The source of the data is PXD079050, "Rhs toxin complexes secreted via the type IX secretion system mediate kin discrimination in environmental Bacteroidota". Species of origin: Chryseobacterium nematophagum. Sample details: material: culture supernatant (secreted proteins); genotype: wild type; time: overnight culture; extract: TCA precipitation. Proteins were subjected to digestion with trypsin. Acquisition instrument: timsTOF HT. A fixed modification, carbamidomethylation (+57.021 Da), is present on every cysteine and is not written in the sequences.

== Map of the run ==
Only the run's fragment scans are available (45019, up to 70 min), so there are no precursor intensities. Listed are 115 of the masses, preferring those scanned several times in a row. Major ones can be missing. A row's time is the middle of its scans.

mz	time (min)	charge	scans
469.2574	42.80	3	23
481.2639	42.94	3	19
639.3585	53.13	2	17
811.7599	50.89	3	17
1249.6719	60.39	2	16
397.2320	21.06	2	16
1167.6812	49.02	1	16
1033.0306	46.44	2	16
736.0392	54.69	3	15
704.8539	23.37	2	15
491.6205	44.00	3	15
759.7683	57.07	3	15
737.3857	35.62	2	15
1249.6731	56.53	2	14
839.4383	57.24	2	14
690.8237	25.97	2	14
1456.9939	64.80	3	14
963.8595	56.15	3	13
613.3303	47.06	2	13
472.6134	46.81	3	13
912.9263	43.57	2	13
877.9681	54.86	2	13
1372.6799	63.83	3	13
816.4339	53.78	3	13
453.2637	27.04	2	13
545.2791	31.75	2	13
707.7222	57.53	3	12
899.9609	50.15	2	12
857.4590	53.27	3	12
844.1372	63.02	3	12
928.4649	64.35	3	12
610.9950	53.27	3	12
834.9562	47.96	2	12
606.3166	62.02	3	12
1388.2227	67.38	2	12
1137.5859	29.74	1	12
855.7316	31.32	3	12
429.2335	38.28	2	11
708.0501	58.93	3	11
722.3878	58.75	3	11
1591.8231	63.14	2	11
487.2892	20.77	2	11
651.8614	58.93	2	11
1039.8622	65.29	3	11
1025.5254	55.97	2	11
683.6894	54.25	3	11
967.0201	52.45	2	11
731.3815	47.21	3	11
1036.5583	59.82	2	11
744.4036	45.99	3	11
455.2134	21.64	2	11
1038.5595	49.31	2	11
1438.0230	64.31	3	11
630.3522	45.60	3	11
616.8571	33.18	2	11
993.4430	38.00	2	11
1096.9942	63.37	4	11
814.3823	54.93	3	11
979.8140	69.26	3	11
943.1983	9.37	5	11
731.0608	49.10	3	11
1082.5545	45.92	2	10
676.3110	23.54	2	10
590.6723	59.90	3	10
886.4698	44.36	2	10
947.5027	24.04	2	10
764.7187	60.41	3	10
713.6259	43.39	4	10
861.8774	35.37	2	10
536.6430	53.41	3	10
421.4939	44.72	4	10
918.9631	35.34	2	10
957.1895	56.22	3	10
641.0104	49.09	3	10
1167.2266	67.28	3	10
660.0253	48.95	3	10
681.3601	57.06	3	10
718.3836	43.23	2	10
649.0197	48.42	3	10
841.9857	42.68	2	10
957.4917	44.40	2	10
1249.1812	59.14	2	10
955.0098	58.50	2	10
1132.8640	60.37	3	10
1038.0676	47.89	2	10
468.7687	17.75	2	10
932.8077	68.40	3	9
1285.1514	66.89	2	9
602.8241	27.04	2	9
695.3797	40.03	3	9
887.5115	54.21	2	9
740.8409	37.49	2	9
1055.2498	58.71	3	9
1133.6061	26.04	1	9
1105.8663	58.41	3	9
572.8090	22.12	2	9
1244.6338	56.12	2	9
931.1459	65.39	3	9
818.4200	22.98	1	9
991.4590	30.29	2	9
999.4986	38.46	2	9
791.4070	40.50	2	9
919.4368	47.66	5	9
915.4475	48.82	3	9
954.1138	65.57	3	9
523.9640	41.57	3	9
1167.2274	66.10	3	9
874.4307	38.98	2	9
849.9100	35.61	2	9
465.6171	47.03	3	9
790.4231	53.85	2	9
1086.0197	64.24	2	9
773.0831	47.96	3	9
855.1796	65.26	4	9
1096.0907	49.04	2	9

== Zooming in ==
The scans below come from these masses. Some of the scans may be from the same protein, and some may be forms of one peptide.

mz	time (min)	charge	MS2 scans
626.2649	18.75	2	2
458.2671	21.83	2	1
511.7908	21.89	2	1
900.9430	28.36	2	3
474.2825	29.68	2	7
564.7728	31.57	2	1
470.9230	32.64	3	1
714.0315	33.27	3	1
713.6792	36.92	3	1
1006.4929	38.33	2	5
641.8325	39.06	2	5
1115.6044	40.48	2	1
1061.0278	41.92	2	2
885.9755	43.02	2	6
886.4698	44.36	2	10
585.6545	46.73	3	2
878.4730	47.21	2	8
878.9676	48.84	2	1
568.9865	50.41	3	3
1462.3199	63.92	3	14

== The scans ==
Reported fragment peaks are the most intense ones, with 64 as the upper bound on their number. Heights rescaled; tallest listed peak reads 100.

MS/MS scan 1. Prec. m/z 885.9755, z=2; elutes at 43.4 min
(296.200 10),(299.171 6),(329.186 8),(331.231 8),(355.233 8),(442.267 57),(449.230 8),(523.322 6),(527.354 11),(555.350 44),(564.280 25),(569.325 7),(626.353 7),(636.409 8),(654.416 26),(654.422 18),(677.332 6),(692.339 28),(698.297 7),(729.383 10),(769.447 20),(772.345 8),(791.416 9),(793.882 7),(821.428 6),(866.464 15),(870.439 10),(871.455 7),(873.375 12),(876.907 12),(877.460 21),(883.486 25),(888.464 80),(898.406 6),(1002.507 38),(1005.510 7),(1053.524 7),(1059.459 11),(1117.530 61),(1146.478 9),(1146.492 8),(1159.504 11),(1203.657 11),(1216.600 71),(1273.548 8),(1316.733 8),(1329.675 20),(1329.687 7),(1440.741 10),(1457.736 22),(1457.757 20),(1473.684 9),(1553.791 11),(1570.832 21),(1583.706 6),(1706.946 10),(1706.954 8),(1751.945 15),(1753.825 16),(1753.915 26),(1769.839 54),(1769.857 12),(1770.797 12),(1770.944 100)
Peak identities:
m/z 1770.944: parent
m/z 888.464: y8
m/z 1216.600: y11
m/z 1117.530: y10
m/z 442.267: b4
m/z 555.350: b5
m/z 1002.507: y9
m/z 692.339: y6
m/z 654.416: b6
m/z 883.486: b8
m/z 564.280: y5
m/z 1457.736: y13
m/z 1570.832: y14
m/z 877.460: parent-NH3++
m/z 769.447: b7
m/z 866.464: b8-NH3
m/z 1553.791: y14-NH3
m/z 527.354: a5
m/z 296.200: b3-H2O
m/z 729.383: y13++
m/z 791.416: y7
m/z 636.409: b6-H2O
m/z 355.233: int(LQI)
m/z 1329.687: y12
Likeliest peptide: LSLQIVDNPVQNGM(ox)VK [99%]
Source protein: T9SS C-terminal target domain-containing protein (D1632_01235, A0A3M7LGC4)
Probable second peptide in the scan: NAISLNSSSTVNNYCK/2 at m/z 886.42, with b3 299.171, y5 698.297, y7 898.406, y10 1159.504, y11 1273.548

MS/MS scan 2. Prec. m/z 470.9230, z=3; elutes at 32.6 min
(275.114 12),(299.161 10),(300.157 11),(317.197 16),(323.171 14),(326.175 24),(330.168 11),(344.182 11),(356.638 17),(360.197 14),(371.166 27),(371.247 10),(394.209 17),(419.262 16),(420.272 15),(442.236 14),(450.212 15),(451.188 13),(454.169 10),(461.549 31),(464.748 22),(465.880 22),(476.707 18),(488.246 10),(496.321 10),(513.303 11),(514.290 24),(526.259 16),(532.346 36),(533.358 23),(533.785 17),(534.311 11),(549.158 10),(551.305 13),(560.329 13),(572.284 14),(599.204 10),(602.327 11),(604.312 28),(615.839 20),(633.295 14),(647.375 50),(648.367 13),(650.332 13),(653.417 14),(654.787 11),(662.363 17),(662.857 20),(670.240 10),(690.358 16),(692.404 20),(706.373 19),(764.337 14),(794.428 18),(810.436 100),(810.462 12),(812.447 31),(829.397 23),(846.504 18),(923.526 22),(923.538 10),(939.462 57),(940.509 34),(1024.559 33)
Peak identities:
m/z 810.436: y7
m/z 647.375: y6
m/z 532.346: y5
m/z 326.175: int(EIT-H2O)
m/z 923.526: y8
m/z 662.363: y12++
m/z 419.262: y4
m/z 560.329: y10-H2O++
m/z 344.182: int(EIT)
m/z 300.157: int(GEI)
Likeliest peptide: SGEITIYDISGKK [99%]
Source protein: T9SS C-terminal target domain-containing protein (D1632_01235, A0A3M7LGC4)

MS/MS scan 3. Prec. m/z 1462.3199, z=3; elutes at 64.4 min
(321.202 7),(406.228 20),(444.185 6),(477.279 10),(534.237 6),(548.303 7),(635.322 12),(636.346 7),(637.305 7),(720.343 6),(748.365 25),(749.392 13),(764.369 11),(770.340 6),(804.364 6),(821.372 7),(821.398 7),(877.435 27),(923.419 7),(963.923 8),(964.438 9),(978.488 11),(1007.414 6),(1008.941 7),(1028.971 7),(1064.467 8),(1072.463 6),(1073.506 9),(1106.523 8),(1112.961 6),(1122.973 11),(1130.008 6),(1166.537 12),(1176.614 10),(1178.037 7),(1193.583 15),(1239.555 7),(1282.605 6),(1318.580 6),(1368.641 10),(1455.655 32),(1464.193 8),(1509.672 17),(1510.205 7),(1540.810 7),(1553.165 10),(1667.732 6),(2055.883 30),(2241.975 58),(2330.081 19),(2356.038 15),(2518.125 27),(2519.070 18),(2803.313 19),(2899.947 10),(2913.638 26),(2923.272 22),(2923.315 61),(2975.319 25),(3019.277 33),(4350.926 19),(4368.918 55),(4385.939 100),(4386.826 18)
Peak identities: none
Likeliest peptide: no peptide assigned

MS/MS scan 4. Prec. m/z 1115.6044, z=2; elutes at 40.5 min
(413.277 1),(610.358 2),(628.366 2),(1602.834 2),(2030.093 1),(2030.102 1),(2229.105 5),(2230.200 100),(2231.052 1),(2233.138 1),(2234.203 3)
Peak identities:
m/z 2230.200: parent
m/z 1602.834: y15
m/z 610.358: b6-H2O
m/z 628.366: b6
m/z 2030.093: y19
m/z 413.277: b4
Likeliest peptide: SILVSQPAPSESSPYLDIAKK [60%]
Source protein: Uroporphyrinogen-III synthase (D1631_02310, A0A3M7TLA0), if the peptide is right

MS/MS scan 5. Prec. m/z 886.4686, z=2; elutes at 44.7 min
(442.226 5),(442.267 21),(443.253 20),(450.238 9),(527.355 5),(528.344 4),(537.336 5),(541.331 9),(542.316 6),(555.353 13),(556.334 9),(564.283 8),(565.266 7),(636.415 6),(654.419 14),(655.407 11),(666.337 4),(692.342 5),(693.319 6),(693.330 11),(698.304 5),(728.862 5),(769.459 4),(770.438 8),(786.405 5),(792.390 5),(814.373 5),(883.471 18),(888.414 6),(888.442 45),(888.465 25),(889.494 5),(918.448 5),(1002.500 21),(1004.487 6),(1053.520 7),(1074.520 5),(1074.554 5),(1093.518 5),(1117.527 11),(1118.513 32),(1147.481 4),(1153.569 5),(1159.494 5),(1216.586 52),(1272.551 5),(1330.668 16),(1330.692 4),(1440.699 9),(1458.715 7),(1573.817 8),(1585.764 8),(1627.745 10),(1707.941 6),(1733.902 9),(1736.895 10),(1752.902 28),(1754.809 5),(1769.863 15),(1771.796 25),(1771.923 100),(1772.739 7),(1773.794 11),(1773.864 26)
Peak identities:
m/z 1771.923: parent
m/z 1216.586: y11
m/z 888.465: y8
m/z 1002.500: y9
m/z 443.253: b4
m/z 1117.527: y10
m/z 655.407: b6
m/z 1440.699: y13-H2O
m/z 450.238: y4
m/z 556.334: b5
m/z 770.438: b7
m/z 564.283: y5
m/z 1458.715: y13
m/z 786.405: y14++
m/z 692.342: y6
Likeliest peptide: LSLQ(deam)IVDNPVQNGM(ox)VK [10%]; alternatively LSLQIVDNPVQNGM(ox)VK with an M+1 precursor [10%]; alternatively LSLQIVDN(deam)PVQNGM(ox)VK [10%]
Source protein: T9SS C-terminal target domain-containing protein (D1632_01235, A0A3M7LGC4), if the peptide is right

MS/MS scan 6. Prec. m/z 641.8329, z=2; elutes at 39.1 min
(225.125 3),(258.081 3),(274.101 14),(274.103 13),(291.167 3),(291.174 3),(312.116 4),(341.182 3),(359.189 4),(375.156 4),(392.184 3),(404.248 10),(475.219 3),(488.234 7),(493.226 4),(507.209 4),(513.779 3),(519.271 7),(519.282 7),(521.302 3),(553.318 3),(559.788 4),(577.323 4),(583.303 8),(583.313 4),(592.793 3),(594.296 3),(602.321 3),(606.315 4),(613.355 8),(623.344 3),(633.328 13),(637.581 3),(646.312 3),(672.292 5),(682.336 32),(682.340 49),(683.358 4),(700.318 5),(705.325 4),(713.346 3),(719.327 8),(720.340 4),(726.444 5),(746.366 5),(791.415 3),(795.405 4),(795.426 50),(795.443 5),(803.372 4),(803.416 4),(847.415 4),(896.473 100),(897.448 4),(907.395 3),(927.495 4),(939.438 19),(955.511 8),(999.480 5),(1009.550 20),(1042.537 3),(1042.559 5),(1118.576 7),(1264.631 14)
Relative to scan 2, this peptide measures about 128.10 Da lighter. Moved by the same mass: scan 2's y4 to 291.167 (y3 here), y5 to 404.248 (y4 here), y6 to 519.282 (y5 here), y7 to 682.340 (y6 here), y8 to 795.426 (y7 here).
Peak identities:
m/z 896.473: y8
m/z 795.426: y7
m/z 682.340: y6
m/z 1009.550: y9
m/z 274.103: b3
m/z 404.248: y4
m/z 519.282: y5
m/z 488.234: b5
m/z 746.366: b7-H2O
m/z 583.313: b6-H2O
m/z 493.226: int(TIYD)
m/z 291.167: y3
m/z 392.184: int(IYD)
Likeliest peptide: SGEITIYDISGK [99%]
Source protein: T9SS C-terminal target domain-containing protein (D1632_01235, A0A3M7LGC4)

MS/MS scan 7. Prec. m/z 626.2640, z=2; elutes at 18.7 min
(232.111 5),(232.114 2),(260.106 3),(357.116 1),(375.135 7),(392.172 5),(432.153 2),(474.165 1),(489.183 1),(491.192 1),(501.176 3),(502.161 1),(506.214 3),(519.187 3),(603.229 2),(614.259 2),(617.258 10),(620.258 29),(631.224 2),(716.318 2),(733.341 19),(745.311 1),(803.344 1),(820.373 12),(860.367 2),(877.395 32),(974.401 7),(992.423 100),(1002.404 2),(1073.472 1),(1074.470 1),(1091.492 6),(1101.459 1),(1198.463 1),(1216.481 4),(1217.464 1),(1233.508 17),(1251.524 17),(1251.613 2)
Peak identities:
m/z 992.423: y9
m/z 877.395: y8
m/z 620.258: y5
m/z 733.341: y6
m/z 1251.524: parent
m/z 820.373: y7
m/z 617.258: parent-H2O++
m/z 375.135: b3
m/z 1091.492: y10
m/z 232.111: a2
m/z 392.172: y3
m/z 506.214: y4
m/z 519.187: b5
m/z 260.106: b2
m/z 501.176: b5-H2O
m/z 603.229: y5-NH3
m/z 432.153: b4
m/z 614.259: b6-H2O
m/z 716.318: y6-NH3
m/z 803.344: y7-NH3
m/z 1074.470: y10-NH3
m/z 489.183: y4-NH3
m/z 1073.472: y10-H2O
m/z 491.192: a5
Likeliest peptide: CVDGSINNGCR [99%]
Source protein: T9SS C-terminal target domain-containing protein (D1632_01235, A0A3M7LGC4)

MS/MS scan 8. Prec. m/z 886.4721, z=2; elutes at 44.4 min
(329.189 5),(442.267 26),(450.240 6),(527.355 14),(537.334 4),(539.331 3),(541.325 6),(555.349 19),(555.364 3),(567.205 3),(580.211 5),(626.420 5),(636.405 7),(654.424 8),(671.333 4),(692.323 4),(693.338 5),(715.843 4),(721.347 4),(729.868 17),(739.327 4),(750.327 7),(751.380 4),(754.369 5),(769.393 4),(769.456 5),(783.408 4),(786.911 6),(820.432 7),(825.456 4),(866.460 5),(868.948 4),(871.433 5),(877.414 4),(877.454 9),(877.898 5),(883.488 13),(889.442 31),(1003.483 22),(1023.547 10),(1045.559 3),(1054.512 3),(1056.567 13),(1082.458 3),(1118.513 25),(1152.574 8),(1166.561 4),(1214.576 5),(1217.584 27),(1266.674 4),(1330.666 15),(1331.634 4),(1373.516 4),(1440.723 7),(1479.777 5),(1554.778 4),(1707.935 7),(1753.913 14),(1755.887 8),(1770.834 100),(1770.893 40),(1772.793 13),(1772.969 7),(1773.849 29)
Compared with scan 1, the neutral mass is about 0.99 Da heavier. Shared peaks include scan 1's b4, b5, b6, b7 and b8. Shifted by that mass: that scan's y8 to 889.442, y9 to 1003.483, y10 to 1118.513, y11 to 1217.584, y12 to 1330.666.
Peak identities:
m/z 889.442: y8
m/z 1217.584: y11
m/z 442.267: b4
m/z 1118.513: y10
m/z 1003.483: y9
m/z 555.349: b5
m/z 729.868: y13++
m/z 1330.666: y12
m/z 527.355: a5
m/z 883.488: b8
m/z 877.454: parent-H2O++
m/z 654.424: b6
m/z 1440.723: y13-H2O
m/z 636.405: b6-H2O
m/z 450.240: y4
m/z 769.456: b7
m/z 866.460: b8-NH3
m/z 626.420: a6
m/z 1554.778: y14-NH3
m/z 721.347: y13-NH3++
m/z 537.334: b5-H2O
m/z 1266.674: y12-CH4SO
m/z 1054.512: y10-CH4SO
Likeliest peptide: LSLQIVDNPVQN(deam)GM(ox)VK [75%]; alternatively LSLQIVDNPVQ(deam)NGM(ox)VK [15%]
Source protein: T9SS C-terminal target domain-containing protein (D1632_01235, A0A3M7LGC4)

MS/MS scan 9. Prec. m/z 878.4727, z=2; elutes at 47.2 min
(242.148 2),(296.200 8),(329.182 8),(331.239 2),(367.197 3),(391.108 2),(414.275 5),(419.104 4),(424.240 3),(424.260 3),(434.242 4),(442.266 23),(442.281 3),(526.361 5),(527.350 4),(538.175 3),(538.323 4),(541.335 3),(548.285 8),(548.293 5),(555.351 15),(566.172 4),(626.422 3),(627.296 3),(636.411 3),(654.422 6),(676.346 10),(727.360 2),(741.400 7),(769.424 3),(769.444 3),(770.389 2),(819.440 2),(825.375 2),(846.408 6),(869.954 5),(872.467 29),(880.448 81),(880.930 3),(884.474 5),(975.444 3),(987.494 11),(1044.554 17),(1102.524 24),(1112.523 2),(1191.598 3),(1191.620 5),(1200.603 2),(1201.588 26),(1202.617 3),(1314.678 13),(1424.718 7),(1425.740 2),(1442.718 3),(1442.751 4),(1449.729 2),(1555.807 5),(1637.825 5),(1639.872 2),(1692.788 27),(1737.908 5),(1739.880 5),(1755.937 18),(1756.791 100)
Compared with scan 1, this peptide measures about 15.01 Da lighter. The peaks in common include that scan's b4, b5, b6 and b7. Moved by the same mass: scan 1's y9 to 987.494, y10 to 1102.524, y11 to 1201.588, y12 to 1314.678, y13 to 1442.718.
Peak identities:
m/z 872.467: y8
m/z 1201.588: y11
m/z 1102.524: y10
m/z 442.266: b4
m/z 1755.937: parent
m/z 555.351: b5
m/z 1314.678: y12
m/z 987.494: y9
m/z 676.346: y6
m/z 329.182: int(SLQ)
m/z 548.285: y5
m/z 296.200: b3-H2O
m/z 1424.718: y13-H2O
m/z 654.422: b6
m/z 1191.620: b11-NH3
m/z 869.954: parent-NH3++
m/z 414.275: a4
m/z 1555.807: y14
m/z 884.474: b8
m/z 434.242: y4
m/z 538.323: b5-NH3
m/z 424.260: b4-H2O
m/z 636.411: b6-H2O
m/z 626.422: a6
m/z 1442.718: y13
m/z 769.444: b7
m/z 627.296: int(PVQNGM)
Likeliest peptide: LSLQIVDN(deam)PVQNGMVK [99%]
Source protein: T9SS C-terminal target domain-containing protein (D1632_01235, A0A3M7LGC4)

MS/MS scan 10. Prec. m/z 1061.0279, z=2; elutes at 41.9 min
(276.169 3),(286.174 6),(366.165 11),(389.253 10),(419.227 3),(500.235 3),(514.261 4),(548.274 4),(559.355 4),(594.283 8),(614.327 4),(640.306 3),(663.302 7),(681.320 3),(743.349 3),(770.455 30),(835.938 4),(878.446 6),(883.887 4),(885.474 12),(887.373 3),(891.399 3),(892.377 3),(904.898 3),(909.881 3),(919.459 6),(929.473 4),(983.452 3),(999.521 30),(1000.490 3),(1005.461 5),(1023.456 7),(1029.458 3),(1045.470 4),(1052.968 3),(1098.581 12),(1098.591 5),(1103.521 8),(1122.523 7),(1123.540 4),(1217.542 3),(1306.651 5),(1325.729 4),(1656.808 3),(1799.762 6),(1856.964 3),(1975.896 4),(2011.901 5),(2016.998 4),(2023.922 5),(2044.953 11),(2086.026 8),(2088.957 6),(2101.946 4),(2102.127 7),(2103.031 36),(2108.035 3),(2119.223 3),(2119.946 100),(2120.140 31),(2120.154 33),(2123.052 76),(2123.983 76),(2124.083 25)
Peak identities:
m/z 999.521: y9
m/z 770.455: y7
m/z 885.474: y8
m/z 366.165: b3
m/z 389.253: y3
m/z 594.283: b5
m/z 1122.523: b10
m/z 663.302: b6-H2O
m/z 1023.456: b9
m/z 878.446: y16++
m/z 1098.591: y10
m/z 1005.461: b9-H2O
m/z 559.355: y5
m/z 1325.729: y12
m/z 1856.964: y17
m/z 892.377: b8-H2O
m/z 276.169: y2
m/z 681.320: b6
m/z 1656.808: y15
Likeliest peptide: TYTVESN(deam)NLVNDPNGLITR [85%]; alternatively TYTVESNN(deam)LVNDPNGLITR [15%]
Source protein: T9SS C-terminal target domain-containing protein (D1632_01235, A0A3M7LGC4)

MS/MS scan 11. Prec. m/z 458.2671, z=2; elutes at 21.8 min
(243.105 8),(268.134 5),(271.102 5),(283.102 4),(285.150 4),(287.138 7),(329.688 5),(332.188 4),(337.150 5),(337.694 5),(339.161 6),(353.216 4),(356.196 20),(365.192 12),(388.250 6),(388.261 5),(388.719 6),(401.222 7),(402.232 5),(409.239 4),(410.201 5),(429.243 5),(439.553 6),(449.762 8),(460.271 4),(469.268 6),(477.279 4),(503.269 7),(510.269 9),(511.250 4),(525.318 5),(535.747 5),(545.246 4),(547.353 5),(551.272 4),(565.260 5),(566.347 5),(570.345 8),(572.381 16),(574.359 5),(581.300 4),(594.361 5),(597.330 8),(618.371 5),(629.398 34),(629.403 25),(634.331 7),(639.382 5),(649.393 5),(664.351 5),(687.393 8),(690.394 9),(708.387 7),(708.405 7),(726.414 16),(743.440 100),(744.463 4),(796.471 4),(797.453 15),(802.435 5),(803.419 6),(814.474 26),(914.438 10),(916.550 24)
Peak identities:
m/z 743.440: y7
m/z 629.398: y6
m/z 814.474: y8
m/z 356.196: int(ANGI)
m/z 572.381: y5
m/z 726.414: y7-NH3
m/z 797.453: y8-NH3
m/z 510.269: b6-H2O
m/z 449.762: parent-NH3++
m/z 287.138: b3
m/z 388.261: y3
m/z 511.250: b6-NH3
Likeliest peptide: TANGIAIQK [99%]
Source protein: T9SS C-terminal target domain-containing protein (D1632_01235, A0A3M7LGC4)

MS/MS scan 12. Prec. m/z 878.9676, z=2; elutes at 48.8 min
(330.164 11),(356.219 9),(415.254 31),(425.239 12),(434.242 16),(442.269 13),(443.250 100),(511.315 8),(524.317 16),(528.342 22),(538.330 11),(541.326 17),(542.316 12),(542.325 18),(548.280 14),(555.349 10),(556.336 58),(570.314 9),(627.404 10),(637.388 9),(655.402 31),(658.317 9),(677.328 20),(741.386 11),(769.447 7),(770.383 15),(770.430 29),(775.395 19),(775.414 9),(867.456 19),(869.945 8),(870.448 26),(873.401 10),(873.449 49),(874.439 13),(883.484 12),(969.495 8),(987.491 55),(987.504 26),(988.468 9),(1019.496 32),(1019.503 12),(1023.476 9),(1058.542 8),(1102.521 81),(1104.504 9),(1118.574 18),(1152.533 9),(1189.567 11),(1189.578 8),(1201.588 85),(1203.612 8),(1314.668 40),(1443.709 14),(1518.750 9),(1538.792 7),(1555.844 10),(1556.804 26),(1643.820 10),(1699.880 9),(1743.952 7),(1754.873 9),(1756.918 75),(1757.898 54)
Against scan 9, the neutral mass is about 0.99 Da heavier. Recurring here: scan 9's y4, y5, y9, y10, y11 and y12. Moved by the same mass: scan 9's b4 to 443.250, b5 to 556.336, b6 to 655.402, b7 to 770.430, y6 to 677.328.
Peak identities:
m/z 443.250: b4
m/z 1201.588: y11
m/z 1102.521: y10
m/z 1756.918: parent
m/z 556.336: b5
m/z 987.491: y9
m/z 873.449: y8
m/z 1314.668: y12
m/z 415.254: a4
m/z 655.402: b6
m/z 770.430: b7
m/z 1556.804: y14
m/z 870.448: parent-NH3++
m/z 528.342: a5
m/z 677.328: y6
m/z 867.456: b8-NH3
m/z 434.242: y4
m/z 770.383: y14-NH3++
m/z 1443.709: y13
m/z 548.280: y5
m/z 425.239: b4-H2O
m/z 330.164: int(SLQ(deam))
m/z 538.330: b5-H2O
m/z 627.404: a6
m/z 1643.820: y15
m/z 356.219: int(LQ(deam)I)
m/z 637.388: b6-H2O
m/z 869.945: parent-H2O++
m/z 1538.792: y14-H2O
Likeliest peptide: LSLQ(deam)IVDNPVQ(deam)NGMVK [75%]; alternatively LSLQ(deam)IVDNPVQN(deam)GMVK [25%]
Source protein: T9SS C-terminal target domain-containing protein (D1632_01235, A0A3M7LGC4)

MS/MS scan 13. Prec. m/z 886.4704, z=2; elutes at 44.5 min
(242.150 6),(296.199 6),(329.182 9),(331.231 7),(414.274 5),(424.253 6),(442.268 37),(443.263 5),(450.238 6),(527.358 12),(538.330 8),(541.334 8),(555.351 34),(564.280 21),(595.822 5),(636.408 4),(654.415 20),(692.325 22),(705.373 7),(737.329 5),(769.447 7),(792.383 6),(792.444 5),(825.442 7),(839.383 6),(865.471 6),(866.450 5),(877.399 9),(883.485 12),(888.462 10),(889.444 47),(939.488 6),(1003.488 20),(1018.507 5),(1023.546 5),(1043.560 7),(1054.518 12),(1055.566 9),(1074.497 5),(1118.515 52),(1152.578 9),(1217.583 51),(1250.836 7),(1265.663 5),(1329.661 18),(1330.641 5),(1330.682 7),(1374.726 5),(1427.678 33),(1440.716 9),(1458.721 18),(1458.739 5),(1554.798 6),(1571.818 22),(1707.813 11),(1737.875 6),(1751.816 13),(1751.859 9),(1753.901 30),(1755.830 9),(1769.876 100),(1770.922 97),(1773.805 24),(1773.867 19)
Relative to scan 1, this peptide measures about 0.99 Da heavier. The peaks in common include scan 1's b4, b5, b6, b7, b8 and y5. Shifted by that mass: that scan's y8 to 889.444, y9 to 1003.488, y10 to 1118.515, y11 to 1217.583, y12 to 1330.682.
Peak identities:
m/z 1118.515: y10
m/z 1217.583: y11
m/z 889.444: y8
m/z 442.268: b4
m/z 555.351: b5
m/z 1571.818: y14
m/z 564.280: y5
m/z 1003.488: y9
m/z 654.415: b6
m/z 1458.721: y13
m/z 527.358: a5
m/z 1054.518: y10-CH4SO
m/z 883.485: b8
m/z 329.182: int(SLQ)
m/z 1440.716: y13-H2O
m/z 538.330: b5-NH3
m/z 1330.682: y12
m/z 769.447: b7
m/z 825.442: y8-CH4SO
m/z 296.199: b3-H2O
m/z 792.383: y7
m/z 865.471: b8-H2O
m/z 939.488: y9-CH4SO
m/z 1554.798: y14-NH3
m/z 424.253: b4-H2O
m/z 450.238: y4
m/z 242.150: int(LQ)
m/z 414.274: a4
m/z 636.408: b6-H2O
Likeliest peptide: LSLQIVDNPVQ(deam)NGM(ox)VK [90%]; alternatively LSLQIVDNPVQN(deam)GM(ox)VK [5%]
Source protein: T9SS C-terminal target domain-containing protein (D1632_01235, A0A3M7LGC4)

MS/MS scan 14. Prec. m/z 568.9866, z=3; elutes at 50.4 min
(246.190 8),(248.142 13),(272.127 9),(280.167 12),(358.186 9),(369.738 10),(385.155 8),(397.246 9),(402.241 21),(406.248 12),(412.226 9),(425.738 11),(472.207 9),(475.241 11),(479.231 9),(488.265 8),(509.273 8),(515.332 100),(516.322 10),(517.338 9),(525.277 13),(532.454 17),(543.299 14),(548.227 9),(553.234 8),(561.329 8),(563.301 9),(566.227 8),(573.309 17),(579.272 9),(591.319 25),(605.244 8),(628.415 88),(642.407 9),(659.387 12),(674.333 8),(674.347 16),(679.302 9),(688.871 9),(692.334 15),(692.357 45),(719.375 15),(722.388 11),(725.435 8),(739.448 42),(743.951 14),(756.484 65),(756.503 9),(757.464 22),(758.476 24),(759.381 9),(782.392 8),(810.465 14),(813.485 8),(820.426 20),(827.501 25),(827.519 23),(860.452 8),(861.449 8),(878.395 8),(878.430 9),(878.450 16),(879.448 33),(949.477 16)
Peak identities:
m/z 515.332: y4
m/z 628.415: y5
m/z 756.484: y6
m/z 692.357: b6
m/z 739.448: y6-NH3
m/z 827.501: y7
m/z 591.319: b5
m/z 402.241: y3
m/z 573.309: b5-H2O
m/z 878.450: b7
m/z 674.347: b6-H2O
m/z 949.477: b8
m/z 475.241: b8++
m/z 563.301: parent-NH3+++
m/z 566.227: int(YDTW)
Likeliest peptide: KAIYDTWAQIINIR [99%]
Source protein: T9SS C-terminal target domain-containing protein (D1632_01235, A0A3M7LGC4)

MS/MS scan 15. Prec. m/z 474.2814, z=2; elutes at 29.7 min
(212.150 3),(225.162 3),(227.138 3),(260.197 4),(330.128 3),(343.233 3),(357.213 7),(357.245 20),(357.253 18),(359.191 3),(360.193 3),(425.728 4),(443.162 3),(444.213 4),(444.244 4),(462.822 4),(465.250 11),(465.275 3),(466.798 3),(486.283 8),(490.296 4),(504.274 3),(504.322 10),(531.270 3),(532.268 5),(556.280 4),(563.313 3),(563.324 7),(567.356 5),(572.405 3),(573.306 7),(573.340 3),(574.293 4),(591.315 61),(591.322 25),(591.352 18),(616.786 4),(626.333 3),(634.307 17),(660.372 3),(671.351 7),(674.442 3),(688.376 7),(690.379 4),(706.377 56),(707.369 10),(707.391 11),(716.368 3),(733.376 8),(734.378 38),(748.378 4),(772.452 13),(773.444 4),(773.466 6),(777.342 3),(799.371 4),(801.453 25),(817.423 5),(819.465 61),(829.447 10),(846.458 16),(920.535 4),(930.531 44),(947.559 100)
Peak identities:
m/z 947.559: parent
m/z 591.315: b5
m/z 819.465: y7
m/z 706.377: y6
m/z 801.453: b7
m/z 357.253: y3
m/z 591.352: y5
m/z 504.322: y4
m/z 573.306: b5-H2O
m/z 688.376: b6
m/z 671.351: b6-NH3
m/z 563.324: a5
m/z 357.213: b3
m/z 444.244: b4
m/z 260.197: y2
m/z 574.293: b5-NH3
m/z 660.372: a6
m/z 465.275: parent-H2O++
m/z 225.162: b2-NH3
m/z 573.340: y5-H2O
Likeliest peptide: KLDSFPLK [99%]
Source protein: T9SS C-terminal target domain-containing protein (D1632_01235, A0A3M7LGC4)

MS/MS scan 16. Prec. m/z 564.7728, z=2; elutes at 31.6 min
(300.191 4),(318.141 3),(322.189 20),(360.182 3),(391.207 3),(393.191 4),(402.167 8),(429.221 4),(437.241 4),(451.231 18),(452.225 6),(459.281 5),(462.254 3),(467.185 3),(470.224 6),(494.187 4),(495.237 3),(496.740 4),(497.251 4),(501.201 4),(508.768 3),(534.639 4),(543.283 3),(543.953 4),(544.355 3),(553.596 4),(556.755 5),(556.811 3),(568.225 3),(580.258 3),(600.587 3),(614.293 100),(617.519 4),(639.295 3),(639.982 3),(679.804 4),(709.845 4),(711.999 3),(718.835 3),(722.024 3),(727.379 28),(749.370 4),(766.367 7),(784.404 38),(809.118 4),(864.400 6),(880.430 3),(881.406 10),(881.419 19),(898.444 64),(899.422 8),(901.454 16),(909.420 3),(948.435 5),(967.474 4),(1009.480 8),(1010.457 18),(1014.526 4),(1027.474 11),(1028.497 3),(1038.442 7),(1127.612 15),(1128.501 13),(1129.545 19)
Peak identities:
m/z 614.293: y4
m/z 898.444: y7
m/z 784.404: y6
m/z 727.379: y5
m/z 322.189: y2
m/z 881.419: y7-NH3
m/z 451.231: y3
m/z 1010.457: y8-NH3
m/z 1027.474: y8
m/z 402.167: b4
m/z 1009.480: y8-H2O
m/z 880.430: y7-H2O
Likeliest peptide: TENGIYEFR [99%]
Source protein: T9SS C-terminal target domain-containing protein (D1632_01235, A0A3M7LGC4)

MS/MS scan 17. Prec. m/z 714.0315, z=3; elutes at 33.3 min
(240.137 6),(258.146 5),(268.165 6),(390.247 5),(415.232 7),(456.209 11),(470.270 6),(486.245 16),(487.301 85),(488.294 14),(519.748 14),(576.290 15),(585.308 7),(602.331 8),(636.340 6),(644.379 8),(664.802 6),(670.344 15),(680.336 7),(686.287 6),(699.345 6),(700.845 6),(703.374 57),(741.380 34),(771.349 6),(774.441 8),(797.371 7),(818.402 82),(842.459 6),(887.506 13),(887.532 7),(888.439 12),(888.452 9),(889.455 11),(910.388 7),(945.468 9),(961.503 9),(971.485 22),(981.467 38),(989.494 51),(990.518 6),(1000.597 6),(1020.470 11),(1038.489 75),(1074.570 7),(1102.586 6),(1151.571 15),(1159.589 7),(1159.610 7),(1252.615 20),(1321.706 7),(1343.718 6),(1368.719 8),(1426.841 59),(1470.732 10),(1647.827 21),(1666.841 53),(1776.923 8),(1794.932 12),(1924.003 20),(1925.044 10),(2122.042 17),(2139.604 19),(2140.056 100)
Peak identities:
m/z 2140.056: parent
m/z 487.301: y4
m/z 818.402: y7
m/z 1038.489: y9
m/z 703.374: y6
m/z 1666.841: y15
m/z 989.494: b9
m/z 981.467: y8
m/z 741.380: b7
m/z 971.485: b9-H2O
m/z 1924.003: y17
m/z 1252.615: y11
m/z 486.245: b9-H2O++
m/z 576.290: y10++
m/z 1151.571: y10
m/z 670.344: b6
m/z 519.748: y9++
m/z 1794.932: y16
m/z 1020.470: y9-H2O
m/z 889.455: y16-NH3++
m/z 456.209: b4-H2O
m/z 1470.732: y13
m/z 888.452: b8
m/z 961.503: a9
m/z 1776.923: y16-H2O
m/z 602.331: y5
m/z 585.308: y5-NH3
m/z 1159.610: b11
m/z 1102.586: b10
m/z 240.137: int(EK-H2O)
m/z 268.165: int(PVA)
m/z 470.270: y4-NH3
m/z 258.146: int(EK)
m/z 390.247: y3
Likeliest peptide: TDEKPVAFTLGYDTDPSRK [99%]
Source protein: T9SS C-terminal target domain-containing protein (D1632_01235, A0A3M7LGC4)

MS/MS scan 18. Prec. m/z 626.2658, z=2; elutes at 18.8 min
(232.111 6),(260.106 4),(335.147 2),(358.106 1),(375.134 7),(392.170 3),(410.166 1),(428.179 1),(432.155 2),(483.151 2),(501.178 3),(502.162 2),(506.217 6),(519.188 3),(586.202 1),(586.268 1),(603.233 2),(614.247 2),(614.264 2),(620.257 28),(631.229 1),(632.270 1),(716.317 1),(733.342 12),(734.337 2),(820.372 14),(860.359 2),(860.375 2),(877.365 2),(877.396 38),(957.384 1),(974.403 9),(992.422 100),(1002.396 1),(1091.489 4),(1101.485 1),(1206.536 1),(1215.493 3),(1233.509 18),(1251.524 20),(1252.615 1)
The same precursor as scan 7 and at about the same time. Shared peaks include scan 7's y3, y4, y5, y6, y7, y8, y9 and y10.
Peak identities:
m/z 992.422: y9
m/z 877.396: y8
m/z 620.257: y5
m/z 1251.524: parent
m/z 820.372: y7
m/z 733.342: y6
m/z 974.403: y9-H2O
m/z 375.134: b3
m/z 232.111: a2
m/z 506.217: y4
m/z 260.106: b2
m/z 1091.489: y10
m/z 519.188: b5
m/z 392.170: y3
m/z 501.178: b5-H2O
m/z 860.375: y8-NH3
m/z 335.147: y2
m/z 614.264: b6-H2O
m/z 603.233: y5-NH3
m/z 432.155: b4
m/z 860.359: b8
m/z 632.270: b6
m/z 716.317: y6-NH3
Likeliest peptide: CVDGSINNGCR [99%]
Source protein: T9SS C-terminal target domain-containing protein (D1632_01235, A0A3M7LGC4)

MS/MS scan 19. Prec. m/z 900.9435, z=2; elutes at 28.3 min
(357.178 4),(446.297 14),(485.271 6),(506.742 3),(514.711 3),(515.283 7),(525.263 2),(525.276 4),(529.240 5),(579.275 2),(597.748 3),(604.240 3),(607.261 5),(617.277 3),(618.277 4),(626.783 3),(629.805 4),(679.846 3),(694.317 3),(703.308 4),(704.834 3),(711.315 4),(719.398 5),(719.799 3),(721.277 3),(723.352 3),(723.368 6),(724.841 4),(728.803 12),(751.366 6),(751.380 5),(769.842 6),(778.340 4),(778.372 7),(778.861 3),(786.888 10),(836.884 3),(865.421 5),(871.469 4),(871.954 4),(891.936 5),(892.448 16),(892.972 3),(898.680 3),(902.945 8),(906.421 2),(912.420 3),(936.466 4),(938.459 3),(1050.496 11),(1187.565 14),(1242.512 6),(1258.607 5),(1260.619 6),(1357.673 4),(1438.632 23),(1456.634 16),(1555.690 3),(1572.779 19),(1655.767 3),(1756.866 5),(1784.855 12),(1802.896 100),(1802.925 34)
Peak identities:
m/z 1438.632: b13-H2O
m/z 1572.779: y14
m/z 1456.634: b13
m/z 1187.565: y10
m/z 446.297: y4
m/z 1050.496: y9
m/z 786.888: y14++
m/z 778.372: y14-NH3++
m/z 1242.512: b11
m/z 769.842: b14-NH3++
m/z 751.366: b7
m/z 1258.607: y11
m/z 891.936: parent-H2O++
m/z 865.421: b8
m/z 357.178: b3
m/z 936.466: y8
m/z 629.805: y11++
m/z 1357.673: y12
m/z 1555.690: b14
m/z 525.263: b5-H2O
Likeliest peptide: IDQSVAHNGCCLTVVK [99%]
Source protein: Riboflavin synthase (D1631_17785, A0A3M7TJ86)

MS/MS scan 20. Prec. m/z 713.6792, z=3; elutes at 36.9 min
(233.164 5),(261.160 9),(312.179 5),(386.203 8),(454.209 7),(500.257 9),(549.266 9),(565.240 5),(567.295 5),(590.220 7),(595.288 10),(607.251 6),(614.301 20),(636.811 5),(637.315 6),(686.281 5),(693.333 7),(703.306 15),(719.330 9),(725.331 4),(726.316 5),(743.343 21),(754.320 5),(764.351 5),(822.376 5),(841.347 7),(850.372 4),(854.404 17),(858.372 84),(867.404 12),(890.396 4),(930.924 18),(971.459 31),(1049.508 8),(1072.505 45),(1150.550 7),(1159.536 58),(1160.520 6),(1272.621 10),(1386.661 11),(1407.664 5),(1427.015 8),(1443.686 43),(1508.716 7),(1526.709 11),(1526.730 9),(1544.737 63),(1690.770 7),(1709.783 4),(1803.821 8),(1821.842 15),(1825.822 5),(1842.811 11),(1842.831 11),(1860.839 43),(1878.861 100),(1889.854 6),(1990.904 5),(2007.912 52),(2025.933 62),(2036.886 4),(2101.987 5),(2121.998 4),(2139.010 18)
Peak identities:
m/z 1878.861: y17
m/z 858.372: y7
m/z 1544.737: y14
m/z 2025.933: y18
m/z 1159.536: y10
m/z 2007.912: y18-H2O
m/z 1072.505: y9
m/z 1860.839: y17-H2O
m/z 1443.686: y13
m/z 971.459: y8
m/z 743.343: y6
m/z 614.301: y5
m/z 930.924: y17-H2O++
m/z 2139.010: parent
m/z 854.404: y15++
m/z 1821.842: y16
m/z 867.404: b8
m/z 1386.661: y12
m/z 595.288: b5
m/z 1272.621: y11
m/z 261.160: b2
m/z 500.257: y4
m/z 1526.730: y14-H2O
m/z 1803.821: y16-H2O
m/z 386.203: int(TGNL)
m/z 1049.508: b10-H2O
m/z 1150.550: b11-H2O
m/z 841.347: y7-NH3
m/z 1690.770: y15-NH3
m/z 637.315: y11++ isotope
m/z 764.351: y14-NH3++
m/z 567.295: a5
m/z 312.179: y2
m/z 233.164: a2
m/z 726.316: y6-NH3
m/z 636.811: y11++
m/z 850.372: b8-NH3
m/z 1709.783: b16-NH3
m/z 725.331: y6-H2O
Likeliest peptide: IFGNYTGNLSTIDENSTHR [99%]
Source protein: T9SS C-terminal target domain-containing protein (D1632_01235, A0A3M7LGC4)

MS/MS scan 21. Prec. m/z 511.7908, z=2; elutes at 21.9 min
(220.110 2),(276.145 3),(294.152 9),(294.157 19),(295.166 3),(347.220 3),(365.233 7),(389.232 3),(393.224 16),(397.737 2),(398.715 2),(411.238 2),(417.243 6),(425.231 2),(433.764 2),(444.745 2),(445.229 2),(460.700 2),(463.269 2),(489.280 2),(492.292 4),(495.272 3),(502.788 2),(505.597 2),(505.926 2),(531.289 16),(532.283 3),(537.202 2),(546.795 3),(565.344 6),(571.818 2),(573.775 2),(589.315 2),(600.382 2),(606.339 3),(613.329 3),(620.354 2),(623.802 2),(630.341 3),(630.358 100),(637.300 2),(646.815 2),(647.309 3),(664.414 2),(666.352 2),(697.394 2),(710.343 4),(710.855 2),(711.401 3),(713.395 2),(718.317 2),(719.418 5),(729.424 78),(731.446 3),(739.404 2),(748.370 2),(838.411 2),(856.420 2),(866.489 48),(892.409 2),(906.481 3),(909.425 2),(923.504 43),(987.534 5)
Peak identities:
m/z 630.358: y5
m/z 729.424: y6
m/z 866.489: y7
m/z 923.504: y8
m/z 294.157: b3
m/z 393.224: b4
m/z 531.289: y4
m/z 417.243: y3
m/z 719.418: b7
m/z 492.292: b5
m/z 276.145: b3-H2O
m/z 613.329: y5-NH3
m/z 906.481: y8-NH3
m/z 606.339: b6
m/z 502.788: parent-H2O++
m/z 425.231: y7-NH3++
m/z 589.315: b6-NH3
Likeliest peptide: VGHVVNLER [99%]
Source protein: Riboflavin synthase (D1631_17785, A0A3M7TJ86)

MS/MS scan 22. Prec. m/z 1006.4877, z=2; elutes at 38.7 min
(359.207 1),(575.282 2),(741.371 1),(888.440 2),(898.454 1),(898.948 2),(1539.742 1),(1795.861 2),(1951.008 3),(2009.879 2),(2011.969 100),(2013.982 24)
Compared with scan 17, the neutral mass is about 128.11 Da lighter. The peaks in common include that scan's b7 and b8. Shifted by that mass: that scan's y17 to 1795.861 (y16 here).
Peak identities:
m/z 2011.969: parent
m/z 888.440: b8
m/z 1795.861: y16
m/z 575.282: y5
m/z 898.948: y16++ isotope
m/z 741.371: b7
m/z 359.207: y3
m/z 898.454: y16++
Likeliest peptide: TDEKPVAFTLGYDTDPSR [90%]
Source protein: T9SS C-terminal target domain-containing protein (D1632_01235, A0A3M7LGC4)

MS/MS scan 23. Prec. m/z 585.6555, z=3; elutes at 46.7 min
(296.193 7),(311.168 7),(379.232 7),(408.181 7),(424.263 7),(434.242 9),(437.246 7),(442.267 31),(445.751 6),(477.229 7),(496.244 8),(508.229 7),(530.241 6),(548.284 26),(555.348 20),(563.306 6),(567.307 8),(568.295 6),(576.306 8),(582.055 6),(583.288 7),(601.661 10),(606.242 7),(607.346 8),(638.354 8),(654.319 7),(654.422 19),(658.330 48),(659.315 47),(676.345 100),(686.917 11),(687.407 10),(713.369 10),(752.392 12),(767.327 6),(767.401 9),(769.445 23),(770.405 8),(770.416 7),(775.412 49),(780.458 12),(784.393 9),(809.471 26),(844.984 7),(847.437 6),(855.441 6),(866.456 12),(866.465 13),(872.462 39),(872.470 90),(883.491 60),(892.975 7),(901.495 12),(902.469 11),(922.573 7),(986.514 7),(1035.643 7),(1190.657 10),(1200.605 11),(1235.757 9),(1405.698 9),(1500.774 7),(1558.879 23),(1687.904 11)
Against scan 9, the neutral mass is about 0.99 Da lighter. Recurring here: that scan's b4, b5, b6, b7, y4, y5, y6 and y8. Moved by the same mass: that scan's b8 to 883.491, y9 to 986.514, y11 to 1200.605.
Peak identities:
m/z 676.345: y6
m/z 883.491: b8
m/z 775.412: y7
m/z 659.315: y6-NH3
m/z 872.462: y8
m/z 442.267: b4
m/z 548.284: y5
m/z 769.445: b7
m/z 555.348: b5
m/z 654.422: b6
m/z 866.465: b8-NH3
m/z 1200.605: y11
m/z 1190.657: b11-NH3
m/z 434.242: y4
m/z 296.193: b3-H2O
m/z 986.514: y9
m/z 424.263: b4-H2O
m/z 855.441: y8-NH3
Likeliest peptide: LSLQIVDNPVQNGMVK [99%]
Source protein: T9SS C-terminal target domain-containing protein (D1632_01235, A0A3M7LGC4)

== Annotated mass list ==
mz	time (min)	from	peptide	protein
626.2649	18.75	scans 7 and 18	CVDGSINNGCR	T9SS C-terminal target domain-containing protein (A0A3M7LGC4)
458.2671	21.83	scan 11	TANGIAIQK	T9SS C-terminal target domain-containing protein (A0A3M7LGC4)
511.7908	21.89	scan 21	VGHVVNLER	Riboflavin synthase (A0A3M7TJ86)
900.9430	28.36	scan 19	IDQSVAHNGCCLTVVK	Riboflavin synthase (A0A3M7TJ86)
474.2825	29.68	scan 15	KLDSFPLK	T9SS C-terminal target domain-containing protein (A0A3M7LGC4)
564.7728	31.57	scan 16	TENGIYEFR	T9SS C-terminal target domain-containing protein (A0A3M7LGC4)
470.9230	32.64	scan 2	SGEITIYDISGKK	T9SS C-terminal target domain-containing protein (A0A3M7LGC4)
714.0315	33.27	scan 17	TDEKPVAFTLGYDTDPSRK	T9SS C-terminal target domain-containing protein (A0A3M7LGC4)
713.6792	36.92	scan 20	IFGNYTGNLSTIDENSTHR	T9SS C-terminal target domain-containing protein (A0A3M7LGC4)
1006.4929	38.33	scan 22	TDEKPVAFTLGYDTDPSR	T9SS C-terminal target domain-containing protein (A0A3M7LGC4)
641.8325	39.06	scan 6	SGEITIYDISGK	T9SS C-terminal target domain-containing protein (A0A3M7LGC4)
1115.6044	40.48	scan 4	SILVSQPAPSESSPYLDIAKK (uncertain)	Uroporphyrinogen-III synthase (A0A3M7TLA0), if the peptide is right
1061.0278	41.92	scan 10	TYTVESN(deam)NLVNDPNGLITR (site uncertain)	T9SS C-terminal target domain-containing protein (A0A3M7LGC4)
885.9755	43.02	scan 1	LSLQIVDNPVQNGM(ox)VK	T9SS C-terminal target domain-containing protein (A0A3M7LGC4)
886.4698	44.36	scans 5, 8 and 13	LSLQIVDNPVQ(deam)NGM(ox)VK (site uncertain)	T9SS C-terminal target domain-containing protein (A0A3M7LGC4)
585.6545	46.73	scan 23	LSLQIVDNPVQNGMVK	T9SS C-terminal target domain-containing protein (A0A3M7LGC4)
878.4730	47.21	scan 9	LSLQIVDN(deam)PVQNGMVK	T9SS C-terminal target domain-containing protein (A0A3M7LGC4)
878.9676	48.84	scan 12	LSLQ(deam)IVDNPVQ(deam)NGMVK (site uncertain)	T9SS C-terminal target domain-containing protein (A0A3M7LGC4)
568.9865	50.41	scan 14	KAIYDTWAQIINIR	T9SS C-terminal target domain-containing protein (A0A3M7LGC4)
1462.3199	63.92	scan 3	unlabelled	-

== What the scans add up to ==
- Scans 1, 2, 6, 7, 8, 9, 10, 11, 12, 13, 14, 15, 16, 17, 18, 20, 22 and 23: 12 peptides of T9SS C-terminal target domain-containing protein (D1632_01235, A0A3M7LGC4). These scans cover residues 714-756, 766-784, 850-884, 892-920 and 934-942 of its 946 residues. Scan 5 may belong here too.
- Scans 19 and 21: 2 peptides of Riboflavin synthase (D1631_17785, A0A3M7TJ86). These scans cover residues 36-51 and 76-84 of its 198 residues.